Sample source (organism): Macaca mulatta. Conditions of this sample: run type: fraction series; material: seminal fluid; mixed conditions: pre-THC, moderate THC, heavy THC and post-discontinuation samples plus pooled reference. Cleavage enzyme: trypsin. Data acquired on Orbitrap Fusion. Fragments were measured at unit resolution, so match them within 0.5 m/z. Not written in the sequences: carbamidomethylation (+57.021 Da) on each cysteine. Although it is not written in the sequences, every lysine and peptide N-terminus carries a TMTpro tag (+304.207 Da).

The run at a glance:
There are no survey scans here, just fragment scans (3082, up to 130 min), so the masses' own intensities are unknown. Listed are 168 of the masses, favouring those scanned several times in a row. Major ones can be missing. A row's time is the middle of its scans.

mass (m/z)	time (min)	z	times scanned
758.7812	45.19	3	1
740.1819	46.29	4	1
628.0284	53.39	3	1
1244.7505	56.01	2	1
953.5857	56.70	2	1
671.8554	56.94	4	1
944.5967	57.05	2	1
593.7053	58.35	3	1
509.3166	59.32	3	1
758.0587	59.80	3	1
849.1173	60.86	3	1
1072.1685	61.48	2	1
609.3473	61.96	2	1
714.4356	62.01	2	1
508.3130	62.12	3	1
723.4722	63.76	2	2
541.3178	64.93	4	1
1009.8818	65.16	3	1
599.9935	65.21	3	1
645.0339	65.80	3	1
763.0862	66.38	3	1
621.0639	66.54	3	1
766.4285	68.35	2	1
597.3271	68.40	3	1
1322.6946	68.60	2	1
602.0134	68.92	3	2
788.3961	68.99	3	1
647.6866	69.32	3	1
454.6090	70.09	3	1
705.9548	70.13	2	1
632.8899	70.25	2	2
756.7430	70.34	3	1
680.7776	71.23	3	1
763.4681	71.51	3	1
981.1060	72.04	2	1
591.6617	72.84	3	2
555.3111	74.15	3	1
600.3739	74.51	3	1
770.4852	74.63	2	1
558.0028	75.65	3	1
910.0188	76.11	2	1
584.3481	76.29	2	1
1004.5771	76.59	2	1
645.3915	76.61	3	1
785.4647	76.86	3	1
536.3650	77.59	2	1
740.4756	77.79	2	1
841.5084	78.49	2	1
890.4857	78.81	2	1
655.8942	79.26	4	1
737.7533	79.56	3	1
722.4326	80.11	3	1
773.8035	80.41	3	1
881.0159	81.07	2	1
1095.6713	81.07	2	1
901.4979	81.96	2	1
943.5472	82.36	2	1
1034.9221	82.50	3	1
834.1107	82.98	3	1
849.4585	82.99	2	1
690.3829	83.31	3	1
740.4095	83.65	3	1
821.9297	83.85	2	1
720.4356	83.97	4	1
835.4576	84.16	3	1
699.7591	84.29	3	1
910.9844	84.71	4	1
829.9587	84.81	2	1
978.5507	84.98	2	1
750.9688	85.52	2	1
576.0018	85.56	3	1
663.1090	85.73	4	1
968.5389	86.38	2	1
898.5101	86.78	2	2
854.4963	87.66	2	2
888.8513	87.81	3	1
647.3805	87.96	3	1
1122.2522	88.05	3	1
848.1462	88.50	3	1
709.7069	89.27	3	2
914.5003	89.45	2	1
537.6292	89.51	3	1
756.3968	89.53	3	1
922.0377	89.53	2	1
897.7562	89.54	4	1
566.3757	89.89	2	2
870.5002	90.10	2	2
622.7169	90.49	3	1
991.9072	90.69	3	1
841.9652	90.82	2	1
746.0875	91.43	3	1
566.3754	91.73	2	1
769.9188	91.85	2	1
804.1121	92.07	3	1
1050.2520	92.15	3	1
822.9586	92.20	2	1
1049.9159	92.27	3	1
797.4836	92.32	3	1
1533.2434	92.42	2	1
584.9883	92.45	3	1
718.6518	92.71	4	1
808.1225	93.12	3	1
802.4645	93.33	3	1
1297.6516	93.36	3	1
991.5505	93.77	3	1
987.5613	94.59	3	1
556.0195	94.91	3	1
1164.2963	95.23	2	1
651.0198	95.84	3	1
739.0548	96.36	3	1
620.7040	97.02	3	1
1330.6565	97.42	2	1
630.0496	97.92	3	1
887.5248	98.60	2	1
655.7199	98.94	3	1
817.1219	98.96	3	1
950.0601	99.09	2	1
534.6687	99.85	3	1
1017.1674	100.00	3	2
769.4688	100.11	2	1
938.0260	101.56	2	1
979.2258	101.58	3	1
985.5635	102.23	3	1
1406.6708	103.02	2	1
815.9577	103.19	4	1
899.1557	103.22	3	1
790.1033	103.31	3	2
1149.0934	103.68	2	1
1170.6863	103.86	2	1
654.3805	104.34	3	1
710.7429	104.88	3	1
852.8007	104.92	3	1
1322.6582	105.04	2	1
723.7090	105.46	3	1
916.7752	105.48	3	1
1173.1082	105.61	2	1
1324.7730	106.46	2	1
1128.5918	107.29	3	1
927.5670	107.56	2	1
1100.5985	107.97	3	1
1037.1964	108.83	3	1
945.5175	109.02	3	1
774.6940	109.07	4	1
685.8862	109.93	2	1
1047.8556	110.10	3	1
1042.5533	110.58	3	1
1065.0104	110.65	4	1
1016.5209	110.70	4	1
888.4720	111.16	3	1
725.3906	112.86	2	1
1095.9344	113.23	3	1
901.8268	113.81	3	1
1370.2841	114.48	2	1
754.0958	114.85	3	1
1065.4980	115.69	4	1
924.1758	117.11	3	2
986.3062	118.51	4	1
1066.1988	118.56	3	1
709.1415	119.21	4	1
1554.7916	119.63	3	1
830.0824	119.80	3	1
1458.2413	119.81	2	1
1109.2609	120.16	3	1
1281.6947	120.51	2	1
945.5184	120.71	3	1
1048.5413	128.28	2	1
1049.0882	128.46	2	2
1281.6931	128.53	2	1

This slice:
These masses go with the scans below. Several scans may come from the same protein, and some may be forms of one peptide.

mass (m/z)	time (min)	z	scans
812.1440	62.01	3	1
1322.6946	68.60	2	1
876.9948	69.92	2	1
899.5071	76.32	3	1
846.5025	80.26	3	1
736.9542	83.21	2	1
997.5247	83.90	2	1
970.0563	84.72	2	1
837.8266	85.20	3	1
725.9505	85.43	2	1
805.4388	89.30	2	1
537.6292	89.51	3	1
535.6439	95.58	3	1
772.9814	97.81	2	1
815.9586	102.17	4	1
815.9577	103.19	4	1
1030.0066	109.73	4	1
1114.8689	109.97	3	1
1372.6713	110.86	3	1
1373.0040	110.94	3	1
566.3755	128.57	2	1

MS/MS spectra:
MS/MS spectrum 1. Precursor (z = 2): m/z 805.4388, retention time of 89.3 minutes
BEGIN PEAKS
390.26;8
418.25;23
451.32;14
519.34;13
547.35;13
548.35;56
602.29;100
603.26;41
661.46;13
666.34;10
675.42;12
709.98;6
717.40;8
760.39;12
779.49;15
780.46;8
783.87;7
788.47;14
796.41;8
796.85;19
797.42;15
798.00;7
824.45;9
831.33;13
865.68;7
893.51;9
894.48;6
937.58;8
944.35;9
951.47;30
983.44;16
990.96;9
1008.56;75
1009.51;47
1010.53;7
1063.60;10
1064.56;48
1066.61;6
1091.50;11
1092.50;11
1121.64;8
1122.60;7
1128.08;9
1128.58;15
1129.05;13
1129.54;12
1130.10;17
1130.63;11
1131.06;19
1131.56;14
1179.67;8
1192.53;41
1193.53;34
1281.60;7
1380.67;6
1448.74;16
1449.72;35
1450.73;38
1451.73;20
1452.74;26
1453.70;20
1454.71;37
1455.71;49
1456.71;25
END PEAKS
Fragment matches: 602.29 = y5, 717.40 = y6, 831.33 = y7, 944.35 = y8, 1091.50 = y9, 1192.53 = y10, 418.25 = b1, 519.34 = b2, 666.34 = b3, 779.49 = b4, 893.51 = b5, 1008.56 = b6, 1121.64 = b7, 1281.60 = b8, 390.26 = a1, 796.41 = prec-H2O^2+, 603.26 = y5 iso1, 780.46 = b4 iso1, 894.48 = b5 iso1, 1009.51 = b6 iso1, 1122.60 = b7 iso1, 1193.53 = y10 iso1
Suggested sequence: LTFINDLCGPR (confidence 99%)
Protein: Extracellular matrix protein 1 (ECM1, A0A5K1UPK1)

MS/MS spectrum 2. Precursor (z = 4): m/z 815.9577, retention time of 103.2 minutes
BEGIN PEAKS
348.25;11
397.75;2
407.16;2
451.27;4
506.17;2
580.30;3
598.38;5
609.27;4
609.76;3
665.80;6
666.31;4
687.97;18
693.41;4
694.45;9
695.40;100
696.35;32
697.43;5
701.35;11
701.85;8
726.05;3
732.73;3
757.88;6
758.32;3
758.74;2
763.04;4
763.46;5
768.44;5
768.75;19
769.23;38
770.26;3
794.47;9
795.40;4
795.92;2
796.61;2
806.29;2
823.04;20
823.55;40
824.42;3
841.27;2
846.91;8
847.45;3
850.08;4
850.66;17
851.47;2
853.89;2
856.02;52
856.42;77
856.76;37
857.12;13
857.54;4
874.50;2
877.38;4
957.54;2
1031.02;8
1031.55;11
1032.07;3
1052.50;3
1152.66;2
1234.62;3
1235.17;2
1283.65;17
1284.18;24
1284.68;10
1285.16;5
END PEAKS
Fragment matches: 451.27 = y1, 598.38 = y2, 695.40 = y3, 348.25 = y3^2+, 794.47 = y4, 957.54 = y5, 701.35 = b10^2+, 757.88 = b11^2+, 1031.55 = b13^2+, 1284.18 = b17^2+, 696.35 = y3 iso1, 795.40 = y4 iso1
Suggested sequence: GTIYDYEAIALNKNEYVPFK (confidence 90%)
Protein: Glutathione peroxidase (GPX5, F6Q074)

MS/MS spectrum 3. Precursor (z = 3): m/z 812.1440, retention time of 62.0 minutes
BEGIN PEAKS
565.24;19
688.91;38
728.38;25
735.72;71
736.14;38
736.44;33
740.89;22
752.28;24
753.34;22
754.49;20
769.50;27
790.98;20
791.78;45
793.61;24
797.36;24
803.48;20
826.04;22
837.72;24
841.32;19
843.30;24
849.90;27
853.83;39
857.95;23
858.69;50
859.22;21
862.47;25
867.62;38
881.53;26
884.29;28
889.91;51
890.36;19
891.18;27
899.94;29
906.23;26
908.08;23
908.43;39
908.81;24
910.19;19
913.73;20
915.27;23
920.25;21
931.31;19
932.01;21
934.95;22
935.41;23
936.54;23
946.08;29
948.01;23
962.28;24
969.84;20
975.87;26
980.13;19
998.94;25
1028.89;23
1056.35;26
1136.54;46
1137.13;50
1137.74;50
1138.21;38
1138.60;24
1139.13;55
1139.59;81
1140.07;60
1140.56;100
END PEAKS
Fragment matches: none
Suggested sequence: unknown

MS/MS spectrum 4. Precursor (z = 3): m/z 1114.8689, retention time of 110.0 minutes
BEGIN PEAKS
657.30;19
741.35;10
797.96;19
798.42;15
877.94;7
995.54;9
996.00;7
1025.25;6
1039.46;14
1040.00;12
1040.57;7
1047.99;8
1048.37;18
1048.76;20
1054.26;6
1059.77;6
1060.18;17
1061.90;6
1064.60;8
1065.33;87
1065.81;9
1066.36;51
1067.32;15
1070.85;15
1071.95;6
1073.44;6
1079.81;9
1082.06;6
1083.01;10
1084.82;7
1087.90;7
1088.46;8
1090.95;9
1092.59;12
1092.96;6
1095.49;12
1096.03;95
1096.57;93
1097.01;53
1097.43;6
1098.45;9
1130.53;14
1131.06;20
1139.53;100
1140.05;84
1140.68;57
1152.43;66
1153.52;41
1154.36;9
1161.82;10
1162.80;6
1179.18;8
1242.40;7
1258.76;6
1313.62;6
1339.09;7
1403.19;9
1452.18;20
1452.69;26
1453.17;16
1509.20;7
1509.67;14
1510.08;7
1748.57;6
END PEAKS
Fragment matches: 1065.33 = y9, 1152.43 = y10, 1748.57 = y14, 1070.85 = b3, 1313.62 = b5, 657.30 = b5^2+, 741.35 = b7^2+, 797.96 = b8^2+, 877.94 = b9^2+, 1039.46 = b11^2+, 1096.03 = b12^2+, 1139.53 = b13^2+, 1403.19 = b18^2+, 1452.69 = b19^2+, 1509.67 = b20^2+, 1048.37 = y9-NH3, 1130.53 = b13-H2O^2+, 1179.18 = b14-H2O^2+, 1071.95 = b3 iso1, 1153.52 = y10 iso1
Suggested sequence: KFWQDPALCCYLSPGDEQVNCF (confidence 99%)
Protein: Extracellular matrix protein 1 (ECM1, A0A5K1UPK1)

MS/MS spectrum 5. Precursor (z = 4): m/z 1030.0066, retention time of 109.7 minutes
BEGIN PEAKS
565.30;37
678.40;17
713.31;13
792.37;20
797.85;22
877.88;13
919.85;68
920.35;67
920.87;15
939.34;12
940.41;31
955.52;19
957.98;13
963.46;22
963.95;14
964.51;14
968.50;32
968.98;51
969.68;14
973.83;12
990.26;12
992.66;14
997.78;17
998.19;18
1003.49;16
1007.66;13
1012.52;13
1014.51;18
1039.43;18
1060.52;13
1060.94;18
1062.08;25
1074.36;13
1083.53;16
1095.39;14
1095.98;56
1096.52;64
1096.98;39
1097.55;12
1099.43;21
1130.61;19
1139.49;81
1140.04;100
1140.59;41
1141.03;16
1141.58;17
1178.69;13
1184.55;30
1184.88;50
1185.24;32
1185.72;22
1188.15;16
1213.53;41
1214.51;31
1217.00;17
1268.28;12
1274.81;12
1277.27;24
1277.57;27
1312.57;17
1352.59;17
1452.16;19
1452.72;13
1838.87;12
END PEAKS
Fragment matches: 565.30 = y4, 678.40 = y5, 792.37 = y6, 939.34 = y7, 1099.43 = y8, 1213.53 = y9, 1312.57 = y10, 1838.87 = y15, 919.85 = y15^2+, 963.46 = y16^2+, 797.85 = b8^2+, 877.88 = b9^2+, 957.98 = b10^2+, 1039.43 = b11^2+, 1096.52 = b12^2+, 1140.04 = b13^2+, 1188.15 = b14^2+, 1217.00 = b15^2+, 1452.16 = b19^2+, 1214.51 = y9 iso1
Suggested sequence: KFWQDPALCCYLSPGDEQVNCFNINYLR selected as M+1 (confidence 80%); else anything else (confidence 20%)
Protein: Extracellular matrix protein 1 (ECM1, A0A5K1UPK1), if the peptide is right

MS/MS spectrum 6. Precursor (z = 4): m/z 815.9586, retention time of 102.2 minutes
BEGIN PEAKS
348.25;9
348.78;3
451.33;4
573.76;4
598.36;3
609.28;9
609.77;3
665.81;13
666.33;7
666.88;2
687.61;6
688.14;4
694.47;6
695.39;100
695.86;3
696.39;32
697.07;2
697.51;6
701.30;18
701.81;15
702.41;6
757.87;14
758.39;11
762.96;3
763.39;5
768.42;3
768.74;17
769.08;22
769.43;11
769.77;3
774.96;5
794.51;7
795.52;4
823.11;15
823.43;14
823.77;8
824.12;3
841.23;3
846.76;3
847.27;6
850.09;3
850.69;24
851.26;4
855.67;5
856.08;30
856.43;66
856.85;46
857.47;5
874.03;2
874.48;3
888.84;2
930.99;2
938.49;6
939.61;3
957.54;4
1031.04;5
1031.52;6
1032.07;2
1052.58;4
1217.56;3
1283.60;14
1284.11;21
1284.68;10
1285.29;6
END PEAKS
Same precursor as scan 2. The peaks in common include scan 2's b11^2+, b17^2+, y1, y2, y3, y3^2+, y4 and y5.
Fragment matches: 451.33 = y1, 598.36 = y2, 695.39 = y3, 348.25 = y3^2+, 794.51 = y4, 957.54 = y5, 1217.56 = b8, 609.28 = b8^2+, 665.81 = b9^2+, 701.30 = b10^2+, 757.87 = b11^2+, 1031.04 = b13^2+, 1284.11 = b17^2+, 795.52 = y4 iso1
Suggested sequence: GTIYDYEAIALNKNEYVPFK (confidence 99%)
Protein: Glutathione peroxidase (GPX5, F6Q074)

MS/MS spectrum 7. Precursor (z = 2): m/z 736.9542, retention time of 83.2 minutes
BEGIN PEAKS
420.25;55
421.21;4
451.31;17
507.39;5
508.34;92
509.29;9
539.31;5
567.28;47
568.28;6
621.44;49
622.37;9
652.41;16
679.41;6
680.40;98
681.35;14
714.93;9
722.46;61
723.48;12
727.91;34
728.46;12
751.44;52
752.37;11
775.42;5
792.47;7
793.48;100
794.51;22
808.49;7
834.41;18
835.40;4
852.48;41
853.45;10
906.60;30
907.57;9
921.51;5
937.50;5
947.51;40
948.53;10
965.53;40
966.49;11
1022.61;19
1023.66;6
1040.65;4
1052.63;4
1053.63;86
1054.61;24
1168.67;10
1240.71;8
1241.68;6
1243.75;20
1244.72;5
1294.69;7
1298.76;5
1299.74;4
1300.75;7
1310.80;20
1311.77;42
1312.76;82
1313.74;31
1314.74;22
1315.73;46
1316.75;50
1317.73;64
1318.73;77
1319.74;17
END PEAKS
Fragment matches: 451.31 = y1, 508.34 = y2, 621.44 = y3, 722.46 = y4, 793.48 = y5, 906.60 = y6, 1053.63 = y7, 420.25 = b1, 567.28 = b2, 680.40 = b3, 751.44 = b4, 852.48 = b5, 965.53 = b6, 1022.61 = b7, 775.42 = y5-H2O, 834.41 = b5-H2O, 947.51 = b6-H2O, 539.31 = a2, 652.41 = a3, 937.50 = a6, 727.91 = prec-H2O^2+, 421.21 = b1 iso1, 509.29 = y2 iso1, 568.28 = b2 iso1, 622.37 = y3 iso1, 681.35 = b3 iso1, 723.48 = y4 iso1, 752.37 = b4 iso1, 794.51 = y5 iso1, 835.40 = b5-H2O iso1, 853.45 = b5 iso1, 907.57 = y6 iso1, 948.53 = b6-H2O iso1, 966.49 = b6 iso1, 1023.66 = b7 iso1, 1054.61 = y7 iso1
Suggested sequence: DFIATLGK (confidence 99%)
Protein: acid phosphatase (ACP3, F7FVP6)

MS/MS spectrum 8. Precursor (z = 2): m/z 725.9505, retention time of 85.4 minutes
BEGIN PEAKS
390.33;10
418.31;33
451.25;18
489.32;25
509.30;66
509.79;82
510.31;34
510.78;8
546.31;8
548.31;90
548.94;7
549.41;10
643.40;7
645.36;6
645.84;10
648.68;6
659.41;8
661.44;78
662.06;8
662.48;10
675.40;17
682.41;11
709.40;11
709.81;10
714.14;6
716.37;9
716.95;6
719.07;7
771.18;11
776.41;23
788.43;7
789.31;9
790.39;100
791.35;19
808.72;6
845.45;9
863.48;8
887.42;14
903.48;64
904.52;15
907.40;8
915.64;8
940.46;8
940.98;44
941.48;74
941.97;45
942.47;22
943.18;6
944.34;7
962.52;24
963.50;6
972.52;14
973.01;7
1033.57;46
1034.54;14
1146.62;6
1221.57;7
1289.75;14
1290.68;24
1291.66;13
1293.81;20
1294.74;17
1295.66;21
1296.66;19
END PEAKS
Fragment matches: 451.25 = y1, 548.31 = y2, 661.44 = y3, 776.41 = y4, 962.52 = y5, 1033.57 = y6, 418.31 = b1, 489.32 = b2, 675.40 = b3, 790.39 = b4, 903.48 = b5, 643.40 = y3-H2O, 390.33 = a1, 972.52 = a6, 716.95 = prec-H2O^2+, 791.35 = b4 iso1, 904.52 = b5 iso1, 963.50 = y5 iso1, 1034.54 = y6 iso1
Suggested sequence: IAWDLPK (confidence 99%)
Protein: Polypeptide N-acetylgalactosaminyltransferase (GALNT10, F7BKN0)

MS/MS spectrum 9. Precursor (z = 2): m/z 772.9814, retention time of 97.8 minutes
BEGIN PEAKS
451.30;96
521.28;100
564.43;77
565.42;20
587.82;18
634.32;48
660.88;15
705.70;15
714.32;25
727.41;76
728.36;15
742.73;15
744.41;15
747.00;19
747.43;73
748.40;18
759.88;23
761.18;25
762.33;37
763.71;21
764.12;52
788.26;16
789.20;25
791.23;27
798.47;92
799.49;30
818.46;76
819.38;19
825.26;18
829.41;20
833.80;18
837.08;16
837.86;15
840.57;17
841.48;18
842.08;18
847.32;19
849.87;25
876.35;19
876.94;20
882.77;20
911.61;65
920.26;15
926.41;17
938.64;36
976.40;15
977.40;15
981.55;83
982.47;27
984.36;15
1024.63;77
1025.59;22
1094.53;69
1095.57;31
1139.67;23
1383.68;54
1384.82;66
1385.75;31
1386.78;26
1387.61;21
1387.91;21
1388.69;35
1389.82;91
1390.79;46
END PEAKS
Fragment matches: 451.30 = y1, 564.43 = y2, 727.41 = y3, 798.47 = y4, 911.61 = y5, 1024.63 = y6, 1139.67 = y7, 521.28 = b2, 634.32 = b3, 747.43 = b4, 818.46 = b5, 981.55 = b6, 1094.53 = b7, 764.12 = prec-H2O^2+, 565.42 = y2 iso1, 728.36 = y3 iso1, 748.40 = b4 iso1, 799.49 = y4 iso1, 819.38 = b5 iso1, 982.47 = b6 iso1, 1025.59 = y6 iso1, 1095.57 = b7 iso1
Suggested sequence: TDILAYLK (confidence 99%)
Protein: Glutathione peroxidase (GPX5, F6Q074)

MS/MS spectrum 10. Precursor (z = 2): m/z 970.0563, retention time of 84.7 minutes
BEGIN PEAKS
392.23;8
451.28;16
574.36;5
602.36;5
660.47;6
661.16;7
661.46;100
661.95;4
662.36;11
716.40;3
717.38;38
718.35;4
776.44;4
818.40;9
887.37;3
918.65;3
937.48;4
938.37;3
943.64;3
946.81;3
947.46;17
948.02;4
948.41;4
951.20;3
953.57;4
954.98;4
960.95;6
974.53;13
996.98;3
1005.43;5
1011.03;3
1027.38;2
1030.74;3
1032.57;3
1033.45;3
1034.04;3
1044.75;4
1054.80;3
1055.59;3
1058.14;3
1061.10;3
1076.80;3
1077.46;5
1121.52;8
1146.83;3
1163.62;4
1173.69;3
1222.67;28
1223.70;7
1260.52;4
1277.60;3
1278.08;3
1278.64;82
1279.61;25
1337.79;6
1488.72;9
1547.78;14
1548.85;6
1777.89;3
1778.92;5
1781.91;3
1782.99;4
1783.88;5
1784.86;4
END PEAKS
Fragment matches: 451.28 = y1, 661.46 = y3, 776.44 = y4, 974.53 = y6, 1121.52 = y7, 1222.67 = y8, 1337.79 = y9, 1547.78 = y11, 392.23 = b1, 602.36 = b3, 717.38 = b4, 818.40 = b5, 1163.62 = b8, 1278.64 = b9, 1488.72 = b11, 947.46 = b6-H2O, 1260.52 = b9-H2O, 574.36 = a3, 937.48 = a6, 718.35 = b4 iso1, 1223.70 = y8 iso1, 1279.61 = b9 iso1, 1548.85 = y11 iso1
Suggested sequence: SPIDTFPTDPIK (confidence 99%)
Protein: acid phosphatase (ACP3, F7FVP6)

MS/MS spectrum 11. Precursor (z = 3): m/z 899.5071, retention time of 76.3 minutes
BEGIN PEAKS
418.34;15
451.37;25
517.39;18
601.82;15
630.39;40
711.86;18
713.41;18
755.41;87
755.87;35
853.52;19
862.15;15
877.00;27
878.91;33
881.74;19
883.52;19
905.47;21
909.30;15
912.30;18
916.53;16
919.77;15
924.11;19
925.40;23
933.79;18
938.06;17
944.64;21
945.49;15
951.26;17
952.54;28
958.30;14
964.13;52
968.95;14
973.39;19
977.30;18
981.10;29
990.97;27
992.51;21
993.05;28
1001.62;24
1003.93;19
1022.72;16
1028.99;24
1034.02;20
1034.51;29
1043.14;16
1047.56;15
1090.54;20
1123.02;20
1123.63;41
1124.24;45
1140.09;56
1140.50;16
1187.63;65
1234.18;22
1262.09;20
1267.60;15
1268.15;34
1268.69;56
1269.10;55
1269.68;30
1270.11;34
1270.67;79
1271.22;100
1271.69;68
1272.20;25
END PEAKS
Fragment matches: 451.37 = y1, 713.41 = y3, 755.41 = y8^2+, 877.00 = y10^2+, 1034.51 = y13^2+, 1090.54 = y14^2+, 1140.09 = y15^2+, 418.34 = b1, 517.39 = b2, 630.39 = b3, 944.64 = b6, 1187.63 = b8, 992.51 = b13^2+, 1123.63 = b15^2+, 945.49 = b6 iso1
Suggested sequence: IVLGQEQDSYGGKFDK (confidence 99%)
Protein: Pentraxin family member (APCS, F7H1V9)

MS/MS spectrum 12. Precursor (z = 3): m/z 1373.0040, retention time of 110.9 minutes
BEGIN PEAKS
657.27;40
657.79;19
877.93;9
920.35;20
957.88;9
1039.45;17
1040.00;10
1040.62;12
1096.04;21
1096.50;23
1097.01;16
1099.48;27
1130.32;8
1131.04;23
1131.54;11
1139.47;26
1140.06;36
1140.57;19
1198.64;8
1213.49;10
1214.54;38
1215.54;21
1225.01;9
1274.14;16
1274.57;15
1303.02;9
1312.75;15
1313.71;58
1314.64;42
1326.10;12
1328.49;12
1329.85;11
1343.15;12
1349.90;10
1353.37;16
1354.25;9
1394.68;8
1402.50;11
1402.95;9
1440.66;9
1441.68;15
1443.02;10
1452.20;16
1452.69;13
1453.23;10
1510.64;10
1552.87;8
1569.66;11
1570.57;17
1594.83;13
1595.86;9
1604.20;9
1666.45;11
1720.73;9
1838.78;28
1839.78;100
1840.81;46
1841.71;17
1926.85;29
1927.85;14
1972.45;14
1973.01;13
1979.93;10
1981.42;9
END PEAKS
Against scan 4, the neutral mass is about 774.41 Da heavier. Recurring here: scan 4's b5, b5^2+, b9^2+, b11^2+, b12^2+ and b19^2+. Shifted by that mass: that scan's y9 to 1839.78 (y15 here), y10 to 1926.85 (y16 here).
Fragment matches: 1099.48 = y8, 1213.49 = y9, 1441.68 = y11, 1570.57 = y12, 1839.78 = y15, 920.35 = y15^2+, 1926.85 = y16, 1402.50 = y23^2+, 1198.64 = b4, 1313.71 = b5, 657.79 = b5^2+, 1594.83 = b8, 877.93 = b9^2+, 957.88 = b10^2+, 1039.45 = b11^2+, 1096.50 = b12^2+, 1140.06 = b13^2+, 1274.14 = b16^2+, 1452.69 = b19^2+, 1720.73 = b23^2+, 1329.85 = b17-H2O^2+, 1314.64 = b5 iso1, 1595.86 = b8 iso1, 1840.81 = y15 iso1, 1927.85 = y16 iso1
Suggested sequence: KFWQDPALCCYLSPGDEQ[Deamidated]VNCFNINYLR (confidence 75%); else KFWQDPALCCYLSPGDEQVN[Deamidated]CFNINYLR (confidence 10%); else anything else (confidence 15%)
The peaks do not settle the modification site.
Protein: Extracellular matrix protein 1 (ECM1, A0A5K1UPK1)

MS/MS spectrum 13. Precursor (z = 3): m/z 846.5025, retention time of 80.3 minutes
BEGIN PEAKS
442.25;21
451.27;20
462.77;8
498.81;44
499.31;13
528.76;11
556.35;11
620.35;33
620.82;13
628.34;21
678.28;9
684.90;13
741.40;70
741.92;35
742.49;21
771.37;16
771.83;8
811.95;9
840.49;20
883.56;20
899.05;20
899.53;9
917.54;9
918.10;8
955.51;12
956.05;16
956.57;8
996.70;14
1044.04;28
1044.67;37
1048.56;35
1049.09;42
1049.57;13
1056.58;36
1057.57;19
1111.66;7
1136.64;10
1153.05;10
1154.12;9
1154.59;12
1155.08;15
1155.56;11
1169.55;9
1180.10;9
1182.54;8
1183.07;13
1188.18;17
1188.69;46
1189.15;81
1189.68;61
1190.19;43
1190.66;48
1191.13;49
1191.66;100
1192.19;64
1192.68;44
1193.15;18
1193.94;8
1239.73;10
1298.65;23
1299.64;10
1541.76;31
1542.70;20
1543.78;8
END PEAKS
Fragment matches: 451.27 = y1, 883.56 = y2, 996.70 = y3, 498.81 = y3^2+, 1111.66 = y4, 556.35 = y4^2+, 1239.73 = y6, 620.35 = y6^2+, 684.90 = y7^2+, 741.92 = y8^2+, 899.05 = y11^2+, 956.05 = y12^2+, 1049.09 = y13^2+, 442.25 = b1, 628.34 = b2, 840.49 = b4, 1056.58 = b6, 528.76 = b6^2+, 1169.55 = b7, 1298.65 = b8, 678.28 = b9^2+, 1541.76 = b11, 771.37 = b11^2+, 1044.04 = b13^2+, 1057.57 = b6 iso1, 1299.64 = b8 iso1, 1542.70 = b11 iso1
Suggested sequence: HWLVTDIEGADLKK (confidence 99%)
Protein: Phosphatidylethanolamine binding protein 4 (PEBP4, F6S0N0)

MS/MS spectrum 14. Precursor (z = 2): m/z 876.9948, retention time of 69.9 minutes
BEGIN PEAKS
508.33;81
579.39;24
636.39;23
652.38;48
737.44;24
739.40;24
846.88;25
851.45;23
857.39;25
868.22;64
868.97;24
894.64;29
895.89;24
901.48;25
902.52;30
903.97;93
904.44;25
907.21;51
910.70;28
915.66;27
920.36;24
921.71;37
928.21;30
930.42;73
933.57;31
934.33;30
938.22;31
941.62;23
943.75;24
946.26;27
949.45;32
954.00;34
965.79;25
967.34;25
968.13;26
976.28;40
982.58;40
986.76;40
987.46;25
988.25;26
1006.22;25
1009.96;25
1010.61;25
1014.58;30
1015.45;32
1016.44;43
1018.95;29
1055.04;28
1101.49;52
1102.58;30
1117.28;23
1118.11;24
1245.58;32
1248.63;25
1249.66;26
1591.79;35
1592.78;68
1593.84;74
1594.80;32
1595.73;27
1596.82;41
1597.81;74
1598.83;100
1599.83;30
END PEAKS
Fragment matches: 508.33 = y2, 636.39 = y3, 737.44 = y4, 851.45 = y5, 1014.58 = y6, 1101.49 = y7, 1248.63 = y8, 652.38 = b3, 739.40 = b4, 902.52 = b5, 1016.44 = b6, 1245.58 = b8, 868.22 = prec-H2O^2+, 1102.58 = y7 iso1
Suggested sequence: SLFSYNTQGK (confidence 99%)
Protein: Pentraxin family member (APCS, F7H1V9)

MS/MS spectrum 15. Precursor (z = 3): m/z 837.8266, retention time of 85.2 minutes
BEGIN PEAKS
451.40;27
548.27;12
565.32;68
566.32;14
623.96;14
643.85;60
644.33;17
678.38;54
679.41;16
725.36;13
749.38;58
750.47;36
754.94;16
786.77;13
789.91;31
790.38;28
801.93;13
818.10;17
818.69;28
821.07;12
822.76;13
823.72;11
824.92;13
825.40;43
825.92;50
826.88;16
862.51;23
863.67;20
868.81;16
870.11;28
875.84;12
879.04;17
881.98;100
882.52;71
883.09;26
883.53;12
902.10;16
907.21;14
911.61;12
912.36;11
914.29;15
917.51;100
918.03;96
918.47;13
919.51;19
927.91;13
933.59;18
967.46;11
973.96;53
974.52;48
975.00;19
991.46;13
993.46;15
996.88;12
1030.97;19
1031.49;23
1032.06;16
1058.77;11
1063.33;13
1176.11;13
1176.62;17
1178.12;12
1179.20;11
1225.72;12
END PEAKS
Fragment matches: 451.40 = y1, 565.32 = y2, 678.38 = y3, 749.38 = y4, 862.51 = y5, 933.59 = y6, 1225.72 = y8, 643.85 = b6^2+, 725.36 = b7^2+, 789.91 = b8^2+, 825.92 = b9^2+, 881.98 = b10^2+, 917.51 = b11^2+, 973.96 = b12^2+, 1031.49 = b13^2+, 548.27 = y2-NH3, 566.32 = y2 iso1, 679.41 = y3 iso1, 750.47 = y4 iso1
Suggested sequence: KGTIYDYEAIALNK (confidence 99%)
Protein: Glutathione peroxidase (GPX5, F6Q074)

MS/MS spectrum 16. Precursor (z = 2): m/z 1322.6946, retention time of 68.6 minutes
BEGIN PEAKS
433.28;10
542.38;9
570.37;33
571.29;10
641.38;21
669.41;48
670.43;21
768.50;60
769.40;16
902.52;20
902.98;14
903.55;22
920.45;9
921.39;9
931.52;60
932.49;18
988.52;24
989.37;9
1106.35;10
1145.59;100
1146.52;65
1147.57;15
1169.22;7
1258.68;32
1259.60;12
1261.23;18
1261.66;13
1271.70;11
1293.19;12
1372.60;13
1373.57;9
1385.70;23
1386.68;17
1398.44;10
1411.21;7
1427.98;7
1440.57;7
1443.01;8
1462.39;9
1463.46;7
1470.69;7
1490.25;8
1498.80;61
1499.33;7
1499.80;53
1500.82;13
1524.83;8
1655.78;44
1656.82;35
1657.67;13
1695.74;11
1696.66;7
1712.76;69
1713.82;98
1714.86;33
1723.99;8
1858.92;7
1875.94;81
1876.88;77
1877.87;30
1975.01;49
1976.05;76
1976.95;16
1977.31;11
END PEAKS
Fragment matches: 920.45 = y8, 1145.59 = y10, 1258.68 = y11, 1372.60 = y12, 1655.78 = y14, 1712.76 = y15, 1875.94 = y16, 1975.01 = y17, 1106.35 = y19^2+, 433.28 = b1, 570.37 = b2, 669.41 = b3, 768.50 = b4, 931.52 = b5, 988.52 = b6, 1271.70 = b8, 1385.70 = b9, 1498.80 = b10, 1723.99 = b12, 902.52 = y8-H2O, 1695.74 = y15-NH3, 1858.92 = y16-NH3, 542.38 = a2, 641.38 = a3, 903.55 = a5, 1470.69 = a10, 571.29 = b2 iso1, 670.43 = b3 iso1, 769.40 = b4 iso1, 932.49 = b5 iso1, 989.37 = b6 iso1, 1146.52 = y10 iso1, 1259.60 = y11 iso1, 1373.57 = y12 iso1, 1386.68 = b9 iso1, 1656.82 = y14 iso1, 1696.66 = y15-NH3 iso1, 1876.88 = y16 iso1
Suggested sequence: QHVVYGPWNLPQSGYSHLTR selected as M+1 (confidence 99%)
Protein: Extracellular matrix protein 1 (ECM1, A0A5K1UPK1)

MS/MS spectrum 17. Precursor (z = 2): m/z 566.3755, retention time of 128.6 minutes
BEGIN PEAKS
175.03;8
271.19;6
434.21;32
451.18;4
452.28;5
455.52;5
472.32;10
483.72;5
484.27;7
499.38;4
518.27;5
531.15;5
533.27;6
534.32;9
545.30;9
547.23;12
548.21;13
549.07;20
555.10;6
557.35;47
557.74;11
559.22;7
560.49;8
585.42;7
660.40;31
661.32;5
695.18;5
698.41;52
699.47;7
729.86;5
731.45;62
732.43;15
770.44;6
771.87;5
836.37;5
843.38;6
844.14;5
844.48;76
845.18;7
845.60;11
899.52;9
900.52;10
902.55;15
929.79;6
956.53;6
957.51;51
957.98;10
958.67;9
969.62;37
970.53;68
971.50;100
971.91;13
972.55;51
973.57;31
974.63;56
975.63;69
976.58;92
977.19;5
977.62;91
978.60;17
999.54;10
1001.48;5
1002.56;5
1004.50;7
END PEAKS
Fragment matches: 175.03 = y1, 472.32 = y4, 585.42 = y5, 698.41 = y6, 434.21 = b1, 547.23 = b2, 660.40 = b3, 731.45 = b4, 844.48 = b5, 957.51 = b6, 271.19 = y2-NH3, 557.35 = prec-H2O^2+, 661.32 = b3 iso1, 699.47 = y6 iso1, 732.43 = b4 iso1
Suggested sequence: ELLALIR (confidence 98%)
Protein: Extracellular matrix protein 1 (ECM1, A0A5K1UPK1)

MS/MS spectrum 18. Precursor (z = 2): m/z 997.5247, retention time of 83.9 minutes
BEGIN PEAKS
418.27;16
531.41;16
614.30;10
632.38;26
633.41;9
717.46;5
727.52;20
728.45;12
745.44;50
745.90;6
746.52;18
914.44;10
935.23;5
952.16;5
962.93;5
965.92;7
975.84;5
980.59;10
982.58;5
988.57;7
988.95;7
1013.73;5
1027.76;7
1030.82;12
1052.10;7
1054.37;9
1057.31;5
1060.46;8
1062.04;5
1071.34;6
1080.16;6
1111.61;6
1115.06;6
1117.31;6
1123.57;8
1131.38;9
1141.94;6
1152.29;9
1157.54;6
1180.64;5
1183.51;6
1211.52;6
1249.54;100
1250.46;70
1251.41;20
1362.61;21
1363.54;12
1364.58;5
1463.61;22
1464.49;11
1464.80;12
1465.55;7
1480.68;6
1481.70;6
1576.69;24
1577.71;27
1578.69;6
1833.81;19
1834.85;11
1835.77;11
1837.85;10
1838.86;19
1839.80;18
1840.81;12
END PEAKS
Fragment matches: 935.23 = y8, 1152.29 = y10, 1249.54 = y11, 1362.61 = y12, 1463.61 = y13, 1576.69 = y14, 418.27 = b1, 531.41 = b2, 632.38 = b3, 745.44 = b4, 1480.68 = b11, 1577.71 = b12, 614.30 = b3-H2O, 727.52 = b4-H2O, 717.46 = a4, 988.57 = prec-H2O^2+, 633.41 = b3 iso1, 728.45 = b4-H2O iso1, 1250.46 = y11 iso1, 1363.54 = y12 iso1, 1464.49 = y13 iso1, 1481.70 = b11 iso1, 1578.69 = b12 iso1
Suggested sequence: LLTLPGCSSSCPLER (confidence 99%)
Protein: acid phosphatase (ACP3, F7FVP6)

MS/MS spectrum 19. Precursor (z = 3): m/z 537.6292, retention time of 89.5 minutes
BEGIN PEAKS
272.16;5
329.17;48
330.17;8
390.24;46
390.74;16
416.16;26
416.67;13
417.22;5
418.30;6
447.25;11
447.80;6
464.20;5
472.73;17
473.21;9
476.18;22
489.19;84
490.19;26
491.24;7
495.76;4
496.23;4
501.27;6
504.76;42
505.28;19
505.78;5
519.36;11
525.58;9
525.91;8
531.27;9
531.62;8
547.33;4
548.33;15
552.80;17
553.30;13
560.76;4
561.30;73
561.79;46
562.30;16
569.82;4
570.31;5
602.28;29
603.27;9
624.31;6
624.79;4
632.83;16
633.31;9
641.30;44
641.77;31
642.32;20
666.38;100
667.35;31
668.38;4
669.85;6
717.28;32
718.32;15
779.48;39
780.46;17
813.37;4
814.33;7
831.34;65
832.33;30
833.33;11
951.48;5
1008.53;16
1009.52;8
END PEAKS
Fragment matches: 272.16 = y2, 329.17 = y3, 489.19 = y4, 602.28 = y5, 717.28 = y6, 831.34 = y7, 416.16 = y7^2+, 472.73 = y8^2+, 418.30 = b1, 519.36 = b2, 666.38 = b3, 779.48 = b4, 447.25 = b5^2+, 1008.53 = b6, 504.76 = b6^2+, 561.30 = b7^2+, 641.30 = b8^2+, 669.85 = b9^2+, 813.37 = y7-H2O, 814.33 = y7-NH3, 501.27 = b2-H2O, 495.76 = b6-H2O^2+, 390.24 = a1, 531.27 = prec-H2O^3+, 490.19 = y4 iso1, 603.27 = y5 iso1, 667.35 = b3 iso1, 780.46 = b4 iso1, 832.33 = y7 iso1, 1009.52 = b6 iso1
Suggested sequence: LTFINDLCGPR selected as M+1 (confidence 99%)
Protein: Extracellular matrix protein 1 (ECM1, A0A5K1UPK1)

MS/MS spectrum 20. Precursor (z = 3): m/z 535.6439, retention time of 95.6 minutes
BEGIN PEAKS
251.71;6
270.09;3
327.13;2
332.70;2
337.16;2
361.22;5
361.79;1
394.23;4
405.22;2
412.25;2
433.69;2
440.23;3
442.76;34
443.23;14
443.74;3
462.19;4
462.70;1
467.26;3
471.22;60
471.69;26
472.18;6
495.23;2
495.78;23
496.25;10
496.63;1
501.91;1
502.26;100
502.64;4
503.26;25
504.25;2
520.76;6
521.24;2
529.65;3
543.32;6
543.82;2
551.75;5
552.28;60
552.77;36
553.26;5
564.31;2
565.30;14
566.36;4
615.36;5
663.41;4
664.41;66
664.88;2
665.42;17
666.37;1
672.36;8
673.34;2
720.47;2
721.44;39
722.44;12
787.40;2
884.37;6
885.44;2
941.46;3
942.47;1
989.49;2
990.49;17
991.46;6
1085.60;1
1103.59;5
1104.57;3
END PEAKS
Fragment matches: 502.26 = y4, 251.71 = y4^2+, 615.36 = y5, 672.36 = y6, 787.40 = y7, 394.23 = y7^2+, 884.37 = y8, 442.76 = y8^2+, 941.46 = y9, 471.22 = y9^2+, 520.76 = y10^2+, 565.30 = b2, 664.41 = b3, 721.44 = b4, 467.26 = b6^2+, 990.49 = b7, 495.78 = b7^2+, 1103.59 = b8, 552.28 = b8^2+, 433.69 = y8-H2O^2+, 462.19 = y9-H2O^2+, 543.32 = b8-H2O^2+, 566.36 = b2 iso1, 673.34 = y6 iso1, 722.44 = b4 iso1, 885.44 = y8 iso1, 942.47 = y9 iso1, 991.46 = b7 iso1, 1104.57 = b8 iso1
Suggested sequence: FLVGPDGIPVMR (confidence 99%)
Protein: Glutathione peroxidase (GPX5, F6Q074)

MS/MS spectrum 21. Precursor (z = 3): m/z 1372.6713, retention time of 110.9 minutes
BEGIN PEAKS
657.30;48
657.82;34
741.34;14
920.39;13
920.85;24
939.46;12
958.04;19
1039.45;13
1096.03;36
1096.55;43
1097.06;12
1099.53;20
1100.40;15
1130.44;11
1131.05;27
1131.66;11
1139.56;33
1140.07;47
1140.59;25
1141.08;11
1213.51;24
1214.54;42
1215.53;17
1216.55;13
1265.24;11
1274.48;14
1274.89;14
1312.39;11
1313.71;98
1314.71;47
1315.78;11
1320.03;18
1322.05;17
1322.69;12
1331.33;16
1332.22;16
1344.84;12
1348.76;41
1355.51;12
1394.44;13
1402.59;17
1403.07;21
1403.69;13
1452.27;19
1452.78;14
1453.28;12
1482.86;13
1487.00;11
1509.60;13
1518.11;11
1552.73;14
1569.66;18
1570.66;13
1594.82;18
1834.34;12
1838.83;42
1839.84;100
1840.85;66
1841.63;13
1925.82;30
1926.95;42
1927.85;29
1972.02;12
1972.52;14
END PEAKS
Compared with scan 4, this peptide measures about 773.41 Da heavier. The peaks in common include that scan's b5, b7^2+, b11^2+, b18^2+, b19^2+ and b20^2+. Shifted by that mass: that scan's y9 to 1838.83 (y15 here), y10 to 1925.82 (y16 here).
Fragment matches: 939.46 = y7, 1099.53 = y8, 1213.51 = y9, 1569.66 = y12, 1838.83 = y15, 920.39 = y15^2+, 1925.82 = y16, 1313.71 = b5, 657.82 = b5^2+, 741.34 = b7^2+, 1594.82 = b8, 958.04 = b10^2+, 1039.45 = b11^2+, 1096.55 = b12^2+, 1140.07 = b13^2+, 1274.48 = b16^2+, 1403.07 = b18^2+, 1452.27 = b19^2+, 1509.60 = b20^2+, 1552.73 = y12-NH3, 1265.24 = b16-H2O^2+, 1100.40 = y8 iso1, 1314.71 = b5 iso1, 1570.66 = y12 iso1, 1926.95 = y16 iso1
Suggested sequence: KFWQDPALCCYLSPGDEQVNCFNINYLR (confidence 90%)
Protein: Extracellular matrix protein 1 (ECM1, A0A5K1UPK1)

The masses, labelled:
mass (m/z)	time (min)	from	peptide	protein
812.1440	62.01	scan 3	no label	-
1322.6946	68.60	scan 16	QHVVYGPWNLPQSGYSHLTR selected as M+1	ECM1
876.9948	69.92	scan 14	SLFSYNTQGK	APCS
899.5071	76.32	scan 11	IVLGQEQDSYGGKFDK	APCS
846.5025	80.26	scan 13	HWLVTDIEGADLKK	PEBP4
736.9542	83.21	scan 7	DFIATLGK	ACP3
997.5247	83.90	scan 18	LLTLPGCSSSCPLER	ACP3
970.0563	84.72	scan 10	SPIDTFPTDPIK	ACP3
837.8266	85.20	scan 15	KGTIYDYEAIALNK	GPX5
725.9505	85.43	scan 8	IAWDLPK	GALNT10
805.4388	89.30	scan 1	LTFINDLCGPR	ECM1
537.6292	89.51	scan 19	LTFINDLCGPR selected as M+1	ECM1
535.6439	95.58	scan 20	FLVGPDGIPVMR	GPX5
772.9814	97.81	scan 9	TDILAYLK	GPX5
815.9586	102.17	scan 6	GTIYDYEAIALNKNEYVPFK	GPX5
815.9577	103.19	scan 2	GTIYDYEAIALNKNEYVPFK	GPX5
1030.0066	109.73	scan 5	KFWQDPALCCYLSPGDEQVNCFNINYLR selected as M+1 (uncertain)	ECM1, if the peptide is right
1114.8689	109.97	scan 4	KFWQDPALCCYLSPGDEQVNCF	ECM1
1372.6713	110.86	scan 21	KFWQDPALCCYLSPGDEQVNCFNINYLR	ECM1
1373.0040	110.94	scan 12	KFWQDPALCCYLSPGDEQ[Deamidated]VNCFNINYLR (site uncertain)	ECM1
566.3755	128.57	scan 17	ELLALIR	ECM1

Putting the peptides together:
- Scans 1, 4, 12, 16, 17, 19 and 21: 5 peptides of Extracellular matrix protein 1 (ECM1, A0A5K1UPK1). These scans cover residues 213-232, 361-367, 493-503 and 505-532 of its 567 residues. Scan 5 may belong here too.
- Scans 2, 6, 9, 15 and 20: 4 peptides of Glutathione peroxidase (GPX5, F6Q074). These scans cover residues 37-57, 186-197 and 209-216 of its 221 residues.
- Scans 7, 10 and 18: 3 peptides of acid phosphatase (ACP3, F7FVP6). These scans cover residues 48-59, 186-193 and 341-355 of its 418 residues.
- Scans 11 and 14: 2 peptides of Pentraxin family member (APCS, F7H1V9). These scans cover residues 67-76 and 150-165 of its 223 residues.